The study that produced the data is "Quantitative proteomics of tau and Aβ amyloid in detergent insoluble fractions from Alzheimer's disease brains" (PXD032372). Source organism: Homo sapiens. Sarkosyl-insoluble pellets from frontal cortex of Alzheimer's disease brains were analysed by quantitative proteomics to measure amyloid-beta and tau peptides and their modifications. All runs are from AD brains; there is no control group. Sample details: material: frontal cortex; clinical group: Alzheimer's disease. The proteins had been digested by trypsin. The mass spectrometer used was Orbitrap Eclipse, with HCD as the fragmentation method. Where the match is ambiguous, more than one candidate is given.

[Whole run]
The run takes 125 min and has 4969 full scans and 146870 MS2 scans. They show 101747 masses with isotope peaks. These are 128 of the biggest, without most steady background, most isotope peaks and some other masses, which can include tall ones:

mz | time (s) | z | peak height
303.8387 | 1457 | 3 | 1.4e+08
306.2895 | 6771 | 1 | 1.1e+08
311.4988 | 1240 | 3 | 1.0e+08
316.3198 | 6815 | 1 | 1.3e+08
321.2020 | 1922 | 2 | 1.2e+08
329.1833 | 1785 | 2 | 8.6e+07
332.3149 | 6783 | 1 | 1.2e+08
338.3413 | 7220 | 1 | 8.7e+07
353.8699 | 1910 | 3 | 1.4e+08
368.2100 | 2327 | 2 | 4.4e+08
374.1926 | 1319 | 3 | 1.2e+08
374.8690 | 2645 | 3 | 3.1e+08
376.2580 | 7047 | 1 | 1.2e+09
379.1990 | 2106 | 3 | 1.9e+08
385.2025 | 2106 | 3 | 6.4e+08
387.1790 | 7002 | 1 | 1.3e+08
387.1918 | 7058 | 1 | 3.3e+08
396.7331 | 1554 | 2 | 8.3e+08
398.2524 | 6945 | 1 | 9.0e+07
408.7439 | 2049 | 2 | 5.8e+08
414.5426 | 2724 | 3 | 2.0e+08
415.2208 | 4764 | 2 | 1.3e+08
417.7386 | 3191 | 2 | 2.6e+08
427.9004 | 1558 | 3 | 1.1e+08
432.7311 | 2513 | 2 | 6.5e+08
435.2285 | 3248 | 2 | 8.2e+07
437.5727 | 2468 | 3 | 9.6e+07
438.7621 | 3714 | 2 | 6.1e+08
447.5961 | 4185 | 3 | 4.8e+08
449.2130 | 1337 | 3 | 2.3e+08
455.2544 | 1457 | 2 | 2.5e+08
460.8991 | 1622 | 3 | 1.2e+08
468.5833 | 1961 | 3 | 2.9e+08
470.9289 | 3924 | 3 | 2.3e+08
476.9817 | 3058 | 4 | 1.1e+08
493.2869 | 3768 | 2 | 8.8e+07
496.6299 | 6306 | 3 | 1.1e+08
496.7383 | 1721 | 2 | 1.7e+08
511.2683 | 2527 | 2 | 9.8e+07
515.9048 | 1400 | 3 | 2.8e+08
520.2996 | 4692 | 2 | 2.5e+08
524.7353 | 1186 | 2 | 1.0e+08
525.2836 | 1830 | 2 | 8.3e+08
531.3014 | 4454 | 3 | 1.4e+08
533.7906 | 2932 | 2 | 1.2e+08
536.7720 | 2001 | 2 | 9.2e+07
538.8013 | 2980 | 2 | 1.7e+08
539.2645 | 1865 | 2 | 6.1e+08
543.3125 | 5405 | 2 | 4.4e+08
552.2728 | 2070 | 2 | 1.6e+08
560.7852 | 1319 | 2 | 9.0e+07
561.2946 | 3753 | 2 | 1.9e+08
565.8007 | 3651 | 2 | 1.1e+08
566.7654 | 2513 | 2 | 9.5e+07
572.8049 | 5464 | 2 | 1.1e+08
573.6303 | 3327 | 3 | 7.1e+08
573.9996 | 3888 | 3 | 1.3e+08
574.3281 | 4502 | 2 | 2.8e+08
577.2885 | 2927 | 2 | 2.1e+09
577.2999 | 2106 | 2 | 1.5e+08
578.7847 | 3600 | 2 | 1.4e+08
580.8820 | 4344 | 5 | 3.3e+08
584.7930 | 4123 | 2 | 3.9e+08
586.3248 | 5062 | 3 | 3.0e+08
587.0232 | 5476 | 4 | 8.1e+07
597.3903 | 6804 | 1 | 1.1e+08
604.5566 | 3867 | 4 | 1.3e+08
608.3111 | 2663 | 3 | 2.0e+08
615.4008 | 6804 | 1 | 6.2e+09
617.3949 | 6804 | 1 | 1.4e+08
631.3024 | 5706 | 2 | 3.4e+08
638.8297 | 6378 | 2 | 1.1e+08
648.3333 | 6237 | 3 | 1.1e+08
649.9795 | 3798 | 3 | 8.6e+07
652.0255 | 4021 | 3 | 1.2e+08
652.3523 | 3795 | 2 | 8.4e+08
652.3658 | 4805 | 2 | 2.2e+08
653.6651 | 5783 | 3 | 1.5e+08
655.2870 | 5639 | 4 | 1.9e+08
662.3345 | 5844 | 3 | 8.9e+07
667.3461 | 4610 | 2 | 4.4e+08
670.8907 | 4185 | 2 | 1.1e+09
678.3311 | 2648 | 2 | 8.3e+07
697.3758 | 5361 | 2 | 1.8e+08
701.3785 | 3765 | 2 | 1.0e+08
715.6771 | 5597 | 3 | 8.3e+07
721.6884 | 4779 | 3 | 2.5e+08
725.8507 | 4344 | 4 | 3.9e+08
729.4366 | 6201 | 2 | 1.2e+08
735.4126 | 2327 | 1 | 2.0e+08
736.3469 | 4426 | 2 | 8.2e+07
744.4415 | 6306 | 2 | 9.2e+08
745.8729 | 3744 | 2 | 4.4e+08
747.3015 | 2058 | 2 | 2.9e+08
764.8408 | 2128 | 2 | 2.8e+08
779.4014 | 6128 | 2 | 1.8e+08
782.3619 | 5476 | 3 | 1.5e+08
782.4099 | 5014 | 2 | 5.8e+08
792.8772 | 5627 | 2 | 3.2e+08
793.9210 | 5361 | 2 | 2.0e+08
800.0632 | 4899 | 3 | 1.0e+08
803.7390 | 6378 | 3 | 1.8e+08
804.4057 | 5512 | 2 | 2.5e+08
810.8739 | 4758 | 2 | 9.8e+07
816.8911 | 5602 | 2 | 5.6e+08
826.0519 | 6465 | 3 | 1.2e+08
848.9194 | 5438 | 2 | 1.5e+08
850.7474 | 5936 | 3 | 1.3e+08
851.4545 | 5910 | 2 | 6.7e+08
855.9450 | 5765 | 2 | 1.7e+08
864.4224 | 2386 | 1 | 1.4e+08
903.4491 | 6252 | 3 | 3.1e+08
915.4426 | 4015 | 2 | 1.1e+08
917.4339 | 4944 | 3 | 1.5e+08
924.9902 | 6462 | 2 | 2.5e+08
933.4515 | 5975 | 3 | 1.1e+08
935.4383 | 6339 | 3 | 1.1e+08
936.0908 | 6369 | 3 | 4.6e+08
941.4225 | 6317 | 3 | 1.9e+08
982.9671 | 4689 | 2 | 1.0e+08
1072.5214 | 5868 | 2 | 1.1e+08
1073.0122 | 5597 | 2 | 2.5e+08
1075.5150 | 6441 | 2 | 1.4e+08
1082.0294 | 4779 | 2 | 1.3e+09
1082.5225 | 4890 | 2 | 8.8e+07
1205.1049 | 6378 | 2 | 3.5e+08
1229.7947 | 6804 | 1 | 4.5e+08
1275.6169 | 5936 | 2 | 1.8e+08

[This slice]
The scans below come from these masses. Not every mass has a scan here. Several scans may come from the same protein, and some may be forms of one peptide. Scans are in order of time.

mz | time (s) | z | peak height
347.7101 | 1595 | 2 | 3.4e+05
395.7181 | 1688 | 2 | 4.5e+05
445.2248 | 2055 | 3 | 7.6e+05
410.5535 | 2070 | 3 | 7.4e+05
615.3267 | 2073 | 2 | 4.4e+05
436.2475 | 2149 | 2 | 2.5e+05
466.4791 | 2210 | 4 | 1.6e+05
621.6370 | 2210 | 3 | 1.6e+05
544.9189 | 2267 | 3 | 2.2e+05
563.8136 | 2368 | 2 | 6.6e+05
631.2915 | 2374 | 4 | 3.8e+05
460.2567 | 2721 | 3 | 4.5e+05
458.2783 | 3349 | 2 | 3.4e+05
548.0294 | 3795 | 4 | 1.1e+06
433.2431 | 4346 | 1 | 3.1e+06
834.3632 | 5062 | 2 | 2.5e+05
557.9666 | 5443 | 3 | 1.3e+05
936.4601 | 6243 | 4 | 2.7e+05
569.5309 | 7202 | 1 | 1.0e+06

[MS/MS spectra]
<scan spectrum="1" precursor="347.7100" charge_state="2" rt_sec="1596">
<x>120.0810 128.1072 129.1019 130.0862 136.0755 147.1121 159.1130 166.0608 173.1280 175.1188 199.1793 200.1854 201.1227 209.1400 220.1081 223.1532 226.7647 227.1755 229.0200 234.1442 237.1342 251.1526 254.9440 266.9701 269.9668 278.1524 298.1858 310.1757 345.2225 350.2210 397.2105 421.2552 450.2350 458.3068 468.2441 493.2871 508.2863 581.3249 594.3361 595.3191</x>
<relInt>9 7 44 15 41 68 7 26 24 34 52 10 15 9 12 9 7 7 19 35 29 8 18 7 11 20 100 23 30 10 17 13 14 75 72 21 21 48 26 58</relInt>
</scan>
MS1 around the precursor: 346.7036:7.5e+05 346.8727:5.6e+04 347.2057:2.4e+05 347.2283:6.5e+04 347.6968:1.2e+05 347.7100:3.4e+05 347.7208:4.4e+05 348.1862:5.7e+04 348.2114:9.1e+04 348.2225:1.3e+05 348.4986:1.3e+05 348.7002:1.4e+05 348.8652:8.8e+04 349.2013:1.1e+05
Peptide call: no reliable match

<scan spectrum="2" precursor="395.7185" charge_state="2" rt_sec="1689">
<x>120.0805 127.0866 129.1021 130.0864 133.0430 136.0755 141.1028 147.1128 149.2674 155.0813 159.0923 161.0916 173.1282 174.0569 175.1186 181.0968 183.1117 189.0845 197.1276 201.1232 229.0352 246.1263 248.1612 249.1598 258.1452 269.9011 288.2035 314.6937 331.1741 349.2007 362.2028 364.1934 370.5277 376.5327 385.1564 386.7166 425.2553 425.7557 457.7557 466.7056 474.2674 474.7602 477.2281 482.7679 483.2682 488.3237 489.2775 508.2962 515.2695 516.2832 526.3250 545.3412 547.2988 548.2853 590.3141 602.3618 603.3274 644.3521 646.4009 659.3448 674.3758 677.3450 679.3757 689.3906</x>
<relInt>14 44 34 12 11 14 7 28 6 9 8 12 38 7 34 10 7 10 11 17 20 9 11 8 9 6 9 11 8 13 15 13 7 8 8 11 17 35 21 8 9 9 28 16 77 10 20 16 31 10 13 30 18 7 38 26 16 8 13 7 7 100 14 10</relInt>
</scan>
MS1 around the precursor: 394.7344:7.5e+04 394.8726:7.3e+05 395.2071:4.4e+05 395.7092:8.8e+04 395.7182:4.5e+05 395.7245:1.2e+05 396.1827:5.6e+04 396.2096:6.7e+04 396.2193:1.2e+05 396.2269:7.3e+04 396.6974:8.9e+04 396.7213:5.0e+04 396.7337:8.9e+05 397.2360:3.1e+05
Peptide call: LSLDNTK
Estimated confidence: confident, 99%
Protein: Reticulon-4 (RTN4, Q9NQC3)
Labelled peaks: y1 = 147.11; y2 = 248.16; y3 = 362.20; y4 = 477.23; y5 = 590.31; y6 = 677.35; b2 = 201.12; y1-H2O = 129.10; y1-NH3 = 130.09; b2-H2O = 183.11; a2 = 173.13; prec-H2O 2+ = 386.72

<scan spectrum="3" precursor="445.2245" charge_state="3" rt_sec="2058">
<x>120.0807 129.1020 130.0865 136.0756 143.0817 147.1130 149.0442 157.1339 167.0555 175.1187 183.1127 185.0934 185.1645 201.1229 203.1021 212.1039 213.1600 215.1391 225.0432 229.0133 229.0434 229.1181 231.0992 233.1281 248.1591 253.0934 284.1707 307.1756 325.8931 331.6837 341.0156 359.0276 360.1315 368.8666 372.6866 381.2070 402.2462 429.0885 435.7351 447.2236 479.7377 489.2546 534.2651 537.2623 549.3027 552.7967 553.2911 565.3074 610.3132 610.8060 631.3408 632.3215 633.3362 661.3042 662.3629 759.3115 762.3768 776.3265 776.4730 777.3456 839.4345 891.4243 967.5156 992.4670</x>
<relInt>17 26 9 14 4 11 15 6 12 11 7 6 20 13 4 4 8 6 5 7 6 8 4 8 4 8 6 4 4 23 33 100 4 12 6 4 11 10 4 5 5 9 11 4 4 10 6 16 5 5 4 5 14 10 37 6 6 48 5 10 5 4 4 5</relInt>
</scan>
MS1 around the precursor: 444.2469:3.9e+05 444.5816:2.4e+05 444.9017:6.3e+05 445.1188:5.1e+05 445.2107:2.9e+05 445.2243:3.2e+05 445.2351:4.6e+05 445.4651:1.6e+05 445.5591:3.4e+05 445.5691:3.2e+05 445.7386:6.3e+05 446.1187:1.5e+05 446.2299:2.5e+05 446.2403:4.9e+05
Peptide call: VLETEEVYSHK
Estimated confidence: confident, 99%
Protein: G protein-coupled receptor kinase 5 (GRK5, P34947)
Labelled peaks: y1 = 147.11; y2 = 284.17; y4 = 534.27; y5 = 633.34; y6 = 762.38; y7 = 891.42; y8 = 992.47; b2 = 213.16; y1-H2O = 129.10; y1-NH3 = 130.09; y6-H2O 2+ = 372.69; a2 = 185.16; Imm-Y = 136.08

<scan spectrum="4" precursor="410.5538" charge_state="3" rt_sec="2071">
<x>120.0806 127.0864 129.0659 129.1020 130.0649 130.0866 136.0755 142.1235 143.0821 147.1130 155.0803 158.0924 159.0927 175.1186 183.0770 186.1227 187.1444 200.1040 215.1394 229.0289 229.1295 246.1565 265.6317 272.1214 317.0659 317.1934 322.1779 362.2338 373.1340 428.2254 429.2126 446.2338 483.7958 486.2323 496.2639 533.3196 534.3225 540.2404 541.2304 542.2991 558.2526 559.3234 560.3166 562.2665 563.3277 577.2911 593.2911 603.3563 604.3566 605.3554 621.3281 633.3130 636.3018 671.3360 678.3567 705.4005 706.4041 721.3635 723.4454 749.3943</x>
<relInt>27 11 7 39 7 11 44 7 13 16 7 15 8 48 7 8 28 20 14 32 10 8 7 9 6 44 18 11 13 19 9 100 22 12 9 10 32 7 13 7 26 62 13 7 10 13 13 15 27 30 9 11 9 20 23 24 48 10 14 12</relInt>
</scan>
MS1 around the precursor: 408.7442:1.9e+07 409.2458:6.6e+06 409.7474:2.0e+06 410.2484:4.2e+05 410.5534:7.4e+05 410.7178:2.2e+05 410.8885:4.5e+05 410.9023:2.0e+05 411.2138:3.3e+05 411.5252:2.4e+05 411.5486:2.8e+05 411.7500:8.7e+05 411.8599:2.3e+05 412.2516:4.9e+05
Peptide call: GKDQELLEAAR
Estimated confidence: confident, 99%
Protein: Ankyrin repeat and sterile alpha motif domain-containing protein 1B (ANKS1B, Q7Z6G8)
Labelled peaks: y1 = 175.12; y2 = 246.16; y3 = 317.19; y4 = 446.23; y5 = 559.32; b2 = 186.12; b4 = 429.21; b5 = 558.25; b6 = 671.34; y1-NH3 = 158.09; y2-NH3 = 229.13; y4-H2O = 428.23; y5-NH3 = 542.30; b5-H2O = 540.24; b5-NH3 = 541.23; internal DQE = 373.13

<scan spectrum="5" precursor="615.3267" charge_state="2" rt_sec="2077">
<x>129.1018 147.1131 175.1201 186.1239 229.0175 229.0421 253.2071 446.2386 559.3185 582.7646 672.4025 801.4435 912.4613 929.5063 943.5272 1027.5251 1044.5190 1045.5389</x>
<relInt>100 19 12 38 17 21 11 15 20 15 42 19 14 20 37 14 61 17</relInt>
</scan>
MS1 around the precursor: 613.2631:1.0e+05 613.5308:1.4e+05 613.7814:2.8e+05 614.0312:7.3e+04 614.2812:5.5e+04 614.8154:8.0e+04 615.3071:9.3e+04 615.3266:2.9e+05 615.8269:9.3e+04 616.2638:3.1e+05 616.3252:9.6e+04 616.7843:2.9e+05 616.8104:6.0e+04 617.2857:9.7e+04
Same neutral mass as scan 4, at another charge and at about the same time. Shared peaks include scan 4's b2, y1, y4 and y5.
Peptide call: GKDQELLEAAR
Estimated confidence: confident, 99%
Protein: Ankyrin repeat and sterile alpha motif domain-containing protein 1B (ANKS1B, Q7Z6G8)
Labelled peaks: y1 = 175.12; y4 = 446.24; y5 = 559.32; y6 = 672.40; y7 = 801.44; y8 = 929.51; y9 = 1044.52; b2 = 186.12

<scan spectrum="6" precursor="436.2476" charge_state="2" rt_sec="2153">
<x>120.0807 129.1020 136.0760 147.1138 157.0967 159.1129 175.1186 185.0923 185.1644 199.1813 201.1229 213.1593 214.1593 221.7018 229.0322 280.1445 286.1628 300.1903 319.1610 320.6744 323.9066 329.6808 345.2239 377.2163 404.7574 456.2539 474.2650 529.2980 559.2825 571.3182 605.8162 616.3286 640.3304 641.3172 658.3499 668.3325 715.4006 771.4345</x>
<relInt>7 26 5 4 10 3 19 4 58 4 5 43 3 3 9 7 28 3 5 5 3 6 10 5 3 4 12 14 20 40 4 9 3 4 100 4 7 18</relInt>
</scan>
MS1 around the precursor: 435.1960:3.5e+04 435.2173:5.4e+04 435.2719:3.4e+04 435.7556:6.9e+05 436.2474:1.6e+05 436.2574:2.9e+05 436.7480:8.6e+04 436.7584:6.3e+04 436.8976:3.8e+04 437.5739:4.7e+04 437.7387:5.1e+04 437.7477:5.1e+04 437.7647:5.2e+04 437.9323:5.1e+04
Peptide call: GVVSPIDGK
Estimated confidence: probable, 90%
Protein: Zinc finger FYVE domain-containing protein 9 (ZFYVE9, O95405)
Labelled peaks: y1 = 147.11; y3 = 319.16; y5 = 529.30; y6 = 616.33; y7 = 715.40; b2 = 157.10; a2 = 129.10
Further peaks fit a co-eluting peptide: VLSPEAVR (2+, m/z 435.75): y1 = 175.12; b2 = 213.16; b3 = 300.19; y3 = 345.22; y4 = 474.27; y5 = 571.32; y6 = 658.35; y7 = 771.43

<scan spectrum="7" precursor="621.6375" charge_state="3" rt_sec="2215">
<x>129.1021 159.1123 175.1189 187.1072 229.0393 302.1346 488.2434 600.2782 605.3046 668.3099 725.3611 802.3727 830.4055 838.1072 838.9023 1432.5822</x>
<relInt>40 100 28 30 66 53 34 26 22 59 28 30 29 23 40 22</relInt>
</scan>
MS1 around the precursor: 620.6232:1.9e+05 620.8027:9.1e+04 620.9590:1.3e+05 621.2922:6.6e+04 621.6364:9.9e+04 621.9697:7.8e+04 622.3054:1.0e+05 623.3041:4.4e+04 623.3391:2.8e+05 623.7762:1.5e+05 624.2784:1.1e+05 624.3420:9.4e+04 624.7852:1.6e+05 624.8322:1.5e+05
Peptide call: SVDLLHASHTGQEPSER
Estimated confidence: probable, 90%
Protein: Ankyrin repeat and sterile alpha motif domain-containing protein 1B (ANKS1B, Q7Z6G8)
Labelled peaks: y1 = 175.12; y4 = 488.24; y7 = 802.37; y12 2+ = 668.31; y15 2+ = 838.90; b2 = 187.11; b3 = 302.13; a2 = 159.11

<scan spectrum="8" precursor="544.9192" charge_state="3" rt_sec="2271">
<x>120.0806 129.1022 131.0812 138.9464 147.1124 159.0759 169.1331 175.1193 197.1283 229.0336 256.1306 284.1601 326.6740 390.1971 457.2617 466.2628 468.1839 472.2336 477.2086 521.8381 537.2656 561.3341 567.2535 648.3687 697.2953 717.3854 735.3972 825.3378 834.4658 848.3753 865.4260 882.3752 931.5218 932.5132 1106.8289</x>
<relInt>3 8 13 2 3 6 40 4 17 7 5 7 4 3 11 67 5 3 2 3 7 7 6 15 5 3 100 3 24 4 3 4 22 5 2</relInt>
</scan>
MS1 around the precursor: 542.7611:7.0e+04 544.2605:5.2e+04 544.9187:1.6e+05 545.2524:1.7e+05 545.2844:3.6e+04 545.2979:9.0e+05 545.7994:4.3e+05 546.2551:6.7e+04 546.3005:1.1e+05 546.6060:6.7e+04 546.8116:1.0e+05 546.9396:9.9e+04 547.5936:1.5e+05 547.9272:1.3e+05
Peptide call: SNEHVLAGGAC(cam)FNEK
Estimated confidence: probable, 90%
Protein: Zinc finger FYVE domain-containing protein 9 (ZFYVE9, O95405)
Labelled peaks: y1 = 147.11; y3 = 390.20; y4 = 537.27; y5 = 697.30; y8 = 882.38; y9 2+ = 477.21; b4 = 468.18; b5 = 567.25; y1-H2O = 129.10; Imm-F = 120.08

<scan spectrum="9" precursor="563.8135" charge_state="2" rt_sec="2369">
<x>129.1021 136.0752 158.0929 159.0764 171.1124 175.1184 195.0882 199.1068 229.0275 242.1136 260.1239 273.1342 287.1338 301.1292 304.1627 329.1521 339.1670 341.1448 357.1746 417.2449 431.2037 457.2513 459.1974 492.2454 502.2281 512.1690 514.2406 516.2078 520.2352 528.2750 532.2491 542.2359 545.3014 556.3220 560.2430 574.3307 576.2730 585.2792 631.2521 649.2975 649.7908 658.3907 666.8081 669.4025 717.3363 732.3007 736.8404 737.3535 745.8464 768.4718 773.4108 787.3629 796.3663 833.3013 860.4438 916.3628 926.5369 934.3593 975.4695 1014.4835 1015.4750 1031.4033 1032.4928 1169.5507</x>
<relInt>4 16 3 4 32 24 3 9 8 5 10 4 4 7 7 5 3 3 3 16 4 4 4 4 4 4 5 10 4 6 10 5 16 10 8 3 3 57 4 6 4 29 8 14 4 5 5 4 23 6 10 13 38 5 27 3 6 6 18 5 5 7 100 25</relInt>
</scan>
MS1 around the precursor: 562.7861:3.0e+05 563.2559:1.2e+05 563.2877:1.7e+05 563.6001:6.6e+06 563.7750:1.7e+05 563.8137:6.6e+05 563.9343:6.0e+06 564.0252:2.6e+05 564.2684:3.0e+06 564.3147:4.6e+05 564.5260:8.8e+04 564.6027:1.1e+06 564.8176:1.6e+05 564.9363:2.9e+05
Peptide call: AESAVIVANPR
Estimated confidence: probable, 90%
Protein: Reticulon-4 (RTN4, Q9NQC3)
Labelled peaks: y1 = 175.12; y4 = 457.25; y5 = 556.32; y6 = 669.40; y7 = 768.47; y9 = 926.54; y1-NH3 = 158.09; b4-H2O = 341.14; a3 = 260.12

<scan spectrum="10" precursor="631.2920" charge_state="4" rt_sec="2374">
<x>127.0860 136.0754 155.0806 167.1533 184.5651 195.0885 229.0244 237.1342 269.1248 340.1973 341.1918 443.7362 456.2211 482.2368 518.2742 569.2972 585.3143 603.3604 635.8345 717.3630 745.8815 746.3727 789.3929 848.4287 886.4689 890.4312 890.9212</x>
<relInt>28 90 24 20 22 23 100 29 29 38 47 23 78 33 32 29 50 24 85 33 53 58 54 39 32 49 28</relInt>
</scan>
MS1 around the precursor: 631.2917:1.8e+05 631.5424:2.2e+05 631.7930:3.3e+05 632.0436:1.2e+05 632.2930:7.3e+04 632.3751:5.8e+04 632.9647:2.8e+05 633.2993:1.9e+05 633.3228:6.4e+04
Peptide call: GPNVNC(cam)TDSSGYTALHHAALN(deam)GHK
Estimated confidence: probable, 95%
Protein: Ankyrin repeat and sterile alpha motif domain-containing protein 1B (ANKS1B, Q7Z6G8)
Labelled peaks: y3 = 341.19; y4 = 456.22; y5 = 569.30; y8 = 848.43; y11 2+ = 585.31; y12 2+ = 635.83; y13 2+ = 717.36; y14 2+ = 745.88; y15 2+ = 789.39; y17 2+ = 890.43; b2 = 155.08; b3 = 269.12; b5 = 482.24; a2 = 127.09; internal GH = 195.09; Imm-Y = 136.08

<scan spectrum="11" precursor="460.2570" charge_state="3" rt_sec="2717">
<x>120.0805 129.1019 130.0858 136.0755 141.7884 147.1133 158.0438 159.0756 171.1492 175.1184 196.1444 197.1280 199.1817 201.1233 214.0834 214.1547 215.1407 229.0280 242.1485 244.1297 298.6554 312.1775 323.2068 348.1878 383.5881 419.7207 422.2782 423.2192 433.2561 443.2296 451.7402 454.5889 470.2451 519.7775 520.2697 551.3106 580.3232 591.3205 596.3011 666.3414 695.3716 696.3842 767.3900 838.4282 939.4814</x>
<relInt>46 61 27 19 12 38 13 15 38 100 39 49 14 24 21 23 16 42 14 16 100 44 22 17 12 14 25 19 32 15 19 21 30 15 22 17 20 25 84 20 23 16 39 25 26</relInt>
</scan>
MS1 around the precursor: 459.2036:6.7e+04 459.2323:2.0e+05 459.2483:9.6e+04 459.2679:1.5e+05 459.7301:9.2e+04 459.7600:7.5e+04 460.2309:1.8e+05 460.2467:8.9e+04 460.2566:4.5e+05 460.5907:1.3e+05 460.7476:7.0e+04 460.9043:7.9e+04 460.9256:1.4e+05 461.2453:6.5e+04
Peptide call: QLVVTATDKFEK
Estimated confidence: confident, 99%
Protein: Rho GTPase-activating protein 5 (ARHGAP5, Q13017)
Labelled peaks: y1 = 147.11; y3 = 423.22; y4 = 551.31; y5 = 666.34; y6 = 767.39; y7 = 838.43; y7 2+ = 419.72; y8 = 939.48; y8 2+ = 470.25; y9 2+ = 519.78; b2 = 242.15; y1-H2O = 129.10; y1-NH3 = 130.09; b3-H2O = 323.21; b4-H2O = 422.28; b7-NH3 = 696.38; a2 = 214.15; prec-NH3 3+ = 454.59; Imm-F = 120.08

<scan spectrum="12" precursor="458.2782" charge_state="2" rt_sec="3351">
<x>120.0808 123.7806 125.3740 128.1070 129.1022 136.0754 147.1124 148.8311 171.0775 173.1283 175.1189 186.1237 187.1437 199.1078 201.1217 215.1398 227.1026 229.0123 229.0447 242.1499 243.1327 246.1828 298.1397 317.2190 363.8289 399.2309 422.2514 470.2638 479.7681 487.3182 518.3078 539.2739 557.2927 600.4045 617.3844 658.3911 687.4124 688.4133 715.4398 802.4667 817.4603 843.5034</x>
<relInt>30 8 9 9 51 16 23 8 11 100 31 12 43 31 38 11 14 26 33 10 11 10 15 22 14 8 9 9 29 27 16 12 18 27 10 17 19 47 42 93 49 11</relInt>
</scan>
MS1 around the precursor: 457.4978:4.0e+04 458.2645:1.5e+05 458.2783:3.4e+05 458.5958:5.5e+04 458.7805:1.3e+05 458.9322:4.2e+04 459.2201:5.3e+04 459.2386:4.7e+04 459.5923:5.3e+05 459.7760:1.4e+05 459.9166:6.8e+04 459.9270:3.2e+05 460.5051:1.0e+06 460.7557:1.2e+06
Peptide call: ISDLGLAVK
Estimated confidence: confident, 99%
Protein: G protein-coupled receptor kinase 5 (GRK5, P34947)
Labelled peaks: y1 = 147.11; y2 = 246.18; y3 = 317.22; y5 = 487.32; y6 = 600.40; y7 = 715.44; y8 = 802.47; b2 = 201.12; y1-H2O = 129.10; b3-H2O = 298.14; a2 = 173.13; internal GLA = 242.15

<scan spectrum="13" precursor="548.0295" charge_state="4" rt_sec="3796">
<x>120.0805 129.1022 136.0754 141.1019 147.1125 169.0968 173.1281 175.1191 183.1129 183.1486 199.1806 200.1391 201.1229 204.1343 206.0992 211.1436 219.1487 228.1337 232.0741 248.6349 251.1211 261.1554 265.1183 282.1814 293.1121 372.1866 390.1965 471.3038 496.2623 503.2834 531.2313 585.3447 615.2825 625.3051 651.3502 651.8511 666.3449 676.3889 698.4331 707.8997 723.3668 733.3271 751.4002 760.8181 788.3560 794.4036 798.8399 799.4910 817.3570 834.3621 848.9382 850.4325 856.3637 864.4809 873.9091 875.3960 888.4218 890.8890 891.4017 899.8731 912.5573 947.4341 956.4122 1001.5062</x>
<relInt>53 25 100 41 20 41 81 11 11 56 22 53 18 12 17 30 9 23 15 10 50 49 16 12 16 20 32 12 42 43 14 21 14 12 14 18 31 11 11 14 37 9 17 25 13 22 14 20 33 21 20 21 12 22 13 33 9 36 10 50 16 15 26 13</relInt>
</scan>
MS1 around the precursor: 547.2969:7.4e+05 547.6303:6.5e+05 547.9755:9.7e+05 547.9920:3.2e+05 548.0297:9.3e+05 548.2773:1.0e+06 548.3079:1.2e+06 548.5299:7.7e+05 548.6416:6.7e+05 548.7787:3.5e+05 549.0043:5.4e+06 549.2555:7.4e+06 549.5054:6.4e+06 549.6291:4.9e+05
Peptide call: SIYEVQRPDLISYEPHSR
Estimated confidence: probable, 90%
Protein: Actin-binding LIM protein 3 (ABLIM3, O94929)
Labelled peaks: y1 = 175.12; y4 = 496.26; y4 2+ = 248.63; y5 = 625.31; y7 = 875.40; y14 2+ = 848.94; b2 = 201.12; b2-H2O = 183.11; a2 = 173.13; Imm-Y = 136.08

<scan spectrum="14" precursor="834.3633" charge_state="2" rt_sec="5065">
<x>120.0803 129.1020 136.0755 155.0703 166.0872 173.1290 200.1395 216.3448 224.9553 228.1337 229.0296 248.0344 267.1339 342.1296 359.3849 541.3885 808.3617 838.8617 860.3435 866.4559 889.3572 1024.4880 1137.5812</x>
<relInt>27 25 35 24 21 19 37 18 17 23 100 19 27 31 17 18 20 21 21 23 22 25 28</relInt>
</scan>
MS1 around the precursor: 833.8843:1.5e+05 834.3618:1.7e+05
Peptide call: NISC(cam)AAQDPEDLSTF
Estimated confidence: probable, 85%
Protein: Ankyrin repeat and sterile alpha motif domain-containing protein 1B (ANKS1B, Q7Z6G8)
Labelled peaks: y1 = 166.09; y2 = 267.13; y7 = 808.36; b2 = 228.13; b8 = 860.34; a2 = 200.14; internal DPE = 342.13; Imm-F = 120.08

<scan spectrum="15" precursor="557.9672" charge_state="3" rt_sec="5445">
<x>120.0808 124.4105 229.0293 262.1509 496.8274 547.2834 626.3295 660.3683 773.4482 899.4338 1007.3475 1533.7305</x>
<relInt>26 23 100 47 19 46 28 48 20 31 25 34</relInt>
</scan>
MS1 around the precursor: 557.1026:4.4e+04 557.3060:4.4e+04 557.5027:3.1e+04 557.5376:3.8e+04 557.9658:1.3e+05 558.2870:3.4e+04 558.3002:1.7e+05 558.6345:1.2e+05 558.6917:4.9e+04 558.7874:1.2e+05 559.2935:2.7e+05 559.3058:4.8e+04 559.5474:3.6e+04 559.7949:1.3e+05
Peptide call: SRPDGILC(cam)ILGIDSR
Estimated confidence: probable, 90%
Protein: Dynein axonemal assembly factor 9 (DNAAF9, Q5TEA3)
Labelled peaks: y2 = 262.15; y5 = 547.28; y6 = 660.37; y7 = 773.45; b6 = 626.33; b8 = 899.43

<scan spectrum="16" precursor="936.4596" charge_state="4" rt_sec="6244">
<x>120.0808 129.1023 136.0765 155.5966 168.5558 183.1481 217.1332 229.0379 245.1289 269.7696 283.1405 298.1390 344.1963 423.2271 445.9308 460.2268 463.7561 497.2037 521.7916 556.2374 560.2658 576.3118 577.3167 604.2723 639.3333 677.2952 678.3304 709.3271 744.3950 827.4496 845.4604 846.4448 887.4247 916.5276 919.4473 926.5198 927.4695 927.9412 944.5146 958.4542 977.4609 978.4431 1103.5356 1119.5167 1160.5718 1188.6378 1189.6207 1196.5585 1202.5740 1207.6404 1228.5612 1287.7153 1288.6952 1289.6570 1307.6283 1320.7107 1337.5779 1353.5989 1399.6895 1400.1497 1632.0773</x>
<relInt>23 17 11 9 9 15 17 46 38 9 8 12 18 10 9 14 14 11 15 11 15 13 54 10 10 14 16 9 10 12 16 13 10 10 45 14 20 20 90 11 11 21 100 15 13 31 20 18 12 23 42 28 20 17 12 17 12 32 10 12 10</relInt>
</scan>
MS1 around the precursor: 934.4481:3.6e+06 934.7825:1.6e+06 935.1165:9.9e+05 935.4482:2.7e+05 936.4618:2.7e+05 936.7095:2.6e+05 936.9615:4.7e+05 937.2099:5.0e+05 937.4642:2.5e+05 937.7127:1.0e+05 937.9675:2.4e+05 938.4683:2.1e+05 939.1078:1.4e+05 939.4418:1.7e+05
Peptide call: KIGYNPATVPFVPISGWHGDNM(ox)LEPSPNMPWFK
Estimated confidence: probable, 90%
Protein: Elongation factor 1-alpha 2 (EEF1A2, Q05639)
Labelled peaks: y4 = 577.32; y7 = 919.45; y7 2+ = 460.23; y9 = 1103.54; y21 2+ = 1228.56; y24 2+ = 1400.15; b5 = 576.31; b7 = 744.40; b8 = 845.46; b8 2+ = 423.23; b9 = 944.51; b11 = 1188.64; b12 = 1287.72; y1-H2O = 129.10; y21-CH4SO 2+ = 1196.56; b8-H2O = 827.45; b9-H2O = 926.52; b9-H2O 2+ = 463.76; a9 = 916.53; internal PF-CO = 217.13; internal PF = 245.13; internal NPA = 283.14; internal VPF = 344.20; internal PISGWH = 678.33; Imm-F = 120.08; Imm-Y = 136.08

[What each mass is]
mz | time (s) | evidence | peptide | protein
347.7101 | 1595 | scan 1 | no label | -
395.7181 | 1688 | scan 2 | LSLDNTK | RTN4
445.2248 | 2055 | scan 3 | VLETEEVYSHK | GRK5
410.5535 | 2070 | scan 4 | GKDQELLEAAR | ANKS1B
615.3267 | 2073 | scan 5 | GKDQELLEAAR | ANKS1B
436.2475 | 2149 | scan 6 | GVVSPIDGK | ZFYVE9
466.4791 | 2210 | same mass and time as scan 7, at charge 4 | SVDLLHASHTGQEPSER | ANKS1B
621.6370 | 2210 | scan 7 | SVDLLHASHTGQEPSER | ANKS1B
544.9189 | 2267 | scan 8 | SNEHVLAGGAC(cam)FNEK | ZFYVE9
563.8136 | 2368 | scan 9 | AESAVIVANPR | RTN4
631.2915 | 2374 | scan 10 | GPNVNC(cam)TDSSGYTALHHAALN(deam)GHK | ANKS1B
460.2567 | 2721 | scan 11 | QLVVTATDKFEK | ARHGAP5
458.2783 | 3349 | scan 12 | ISDLGLAVK | GRK5
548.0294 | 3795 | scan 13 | SIYEVQRPDLISYEPHSR | ABLIM3
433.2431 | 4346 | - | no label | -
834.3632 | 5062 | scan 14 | NISC(cam)AAQDPEDLSTF | ANKS1B
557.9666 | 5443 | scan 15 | SRPDGILC(cam)ILGIDSR | DNAAF9
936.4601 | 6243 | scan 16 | KIGYNPATVPFVPISGWHGDNM(ox)LEPSPNMPWFK | EEF1A2
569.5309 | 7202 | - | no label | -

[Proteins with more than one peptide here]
- Scans 2 and 9: 2 peptides of Reticulon-4 (RTN4, Q9NQC3). These scans cover residues 310-320 and 805-811 of its 1192 residues.
- Scans 3 and 12: 2 peptides of G protein-coupled receptor kinase 5 (GRK5, P34947). These scans cover residues 327-335 and 401-411 of its 590 residues.
- Scans 4, 5, 7, 10 and 14: 4 peptides of Ankyrin repeat and sterile alpha motif domain-containing protein 1B (ANKS1B, Q7Z6G8). These scans cover residues 2-12, 49-72, 1132-1146 and 1223-1239 of its 1248 residues.
- Scans 6 and 8: 2 peptides of Zinc finger FYVE domain-containing protein 9 (ZFYVE9, O95405). These scans cover residues 1154-1168 and 1278-1286 of its 1425 residues.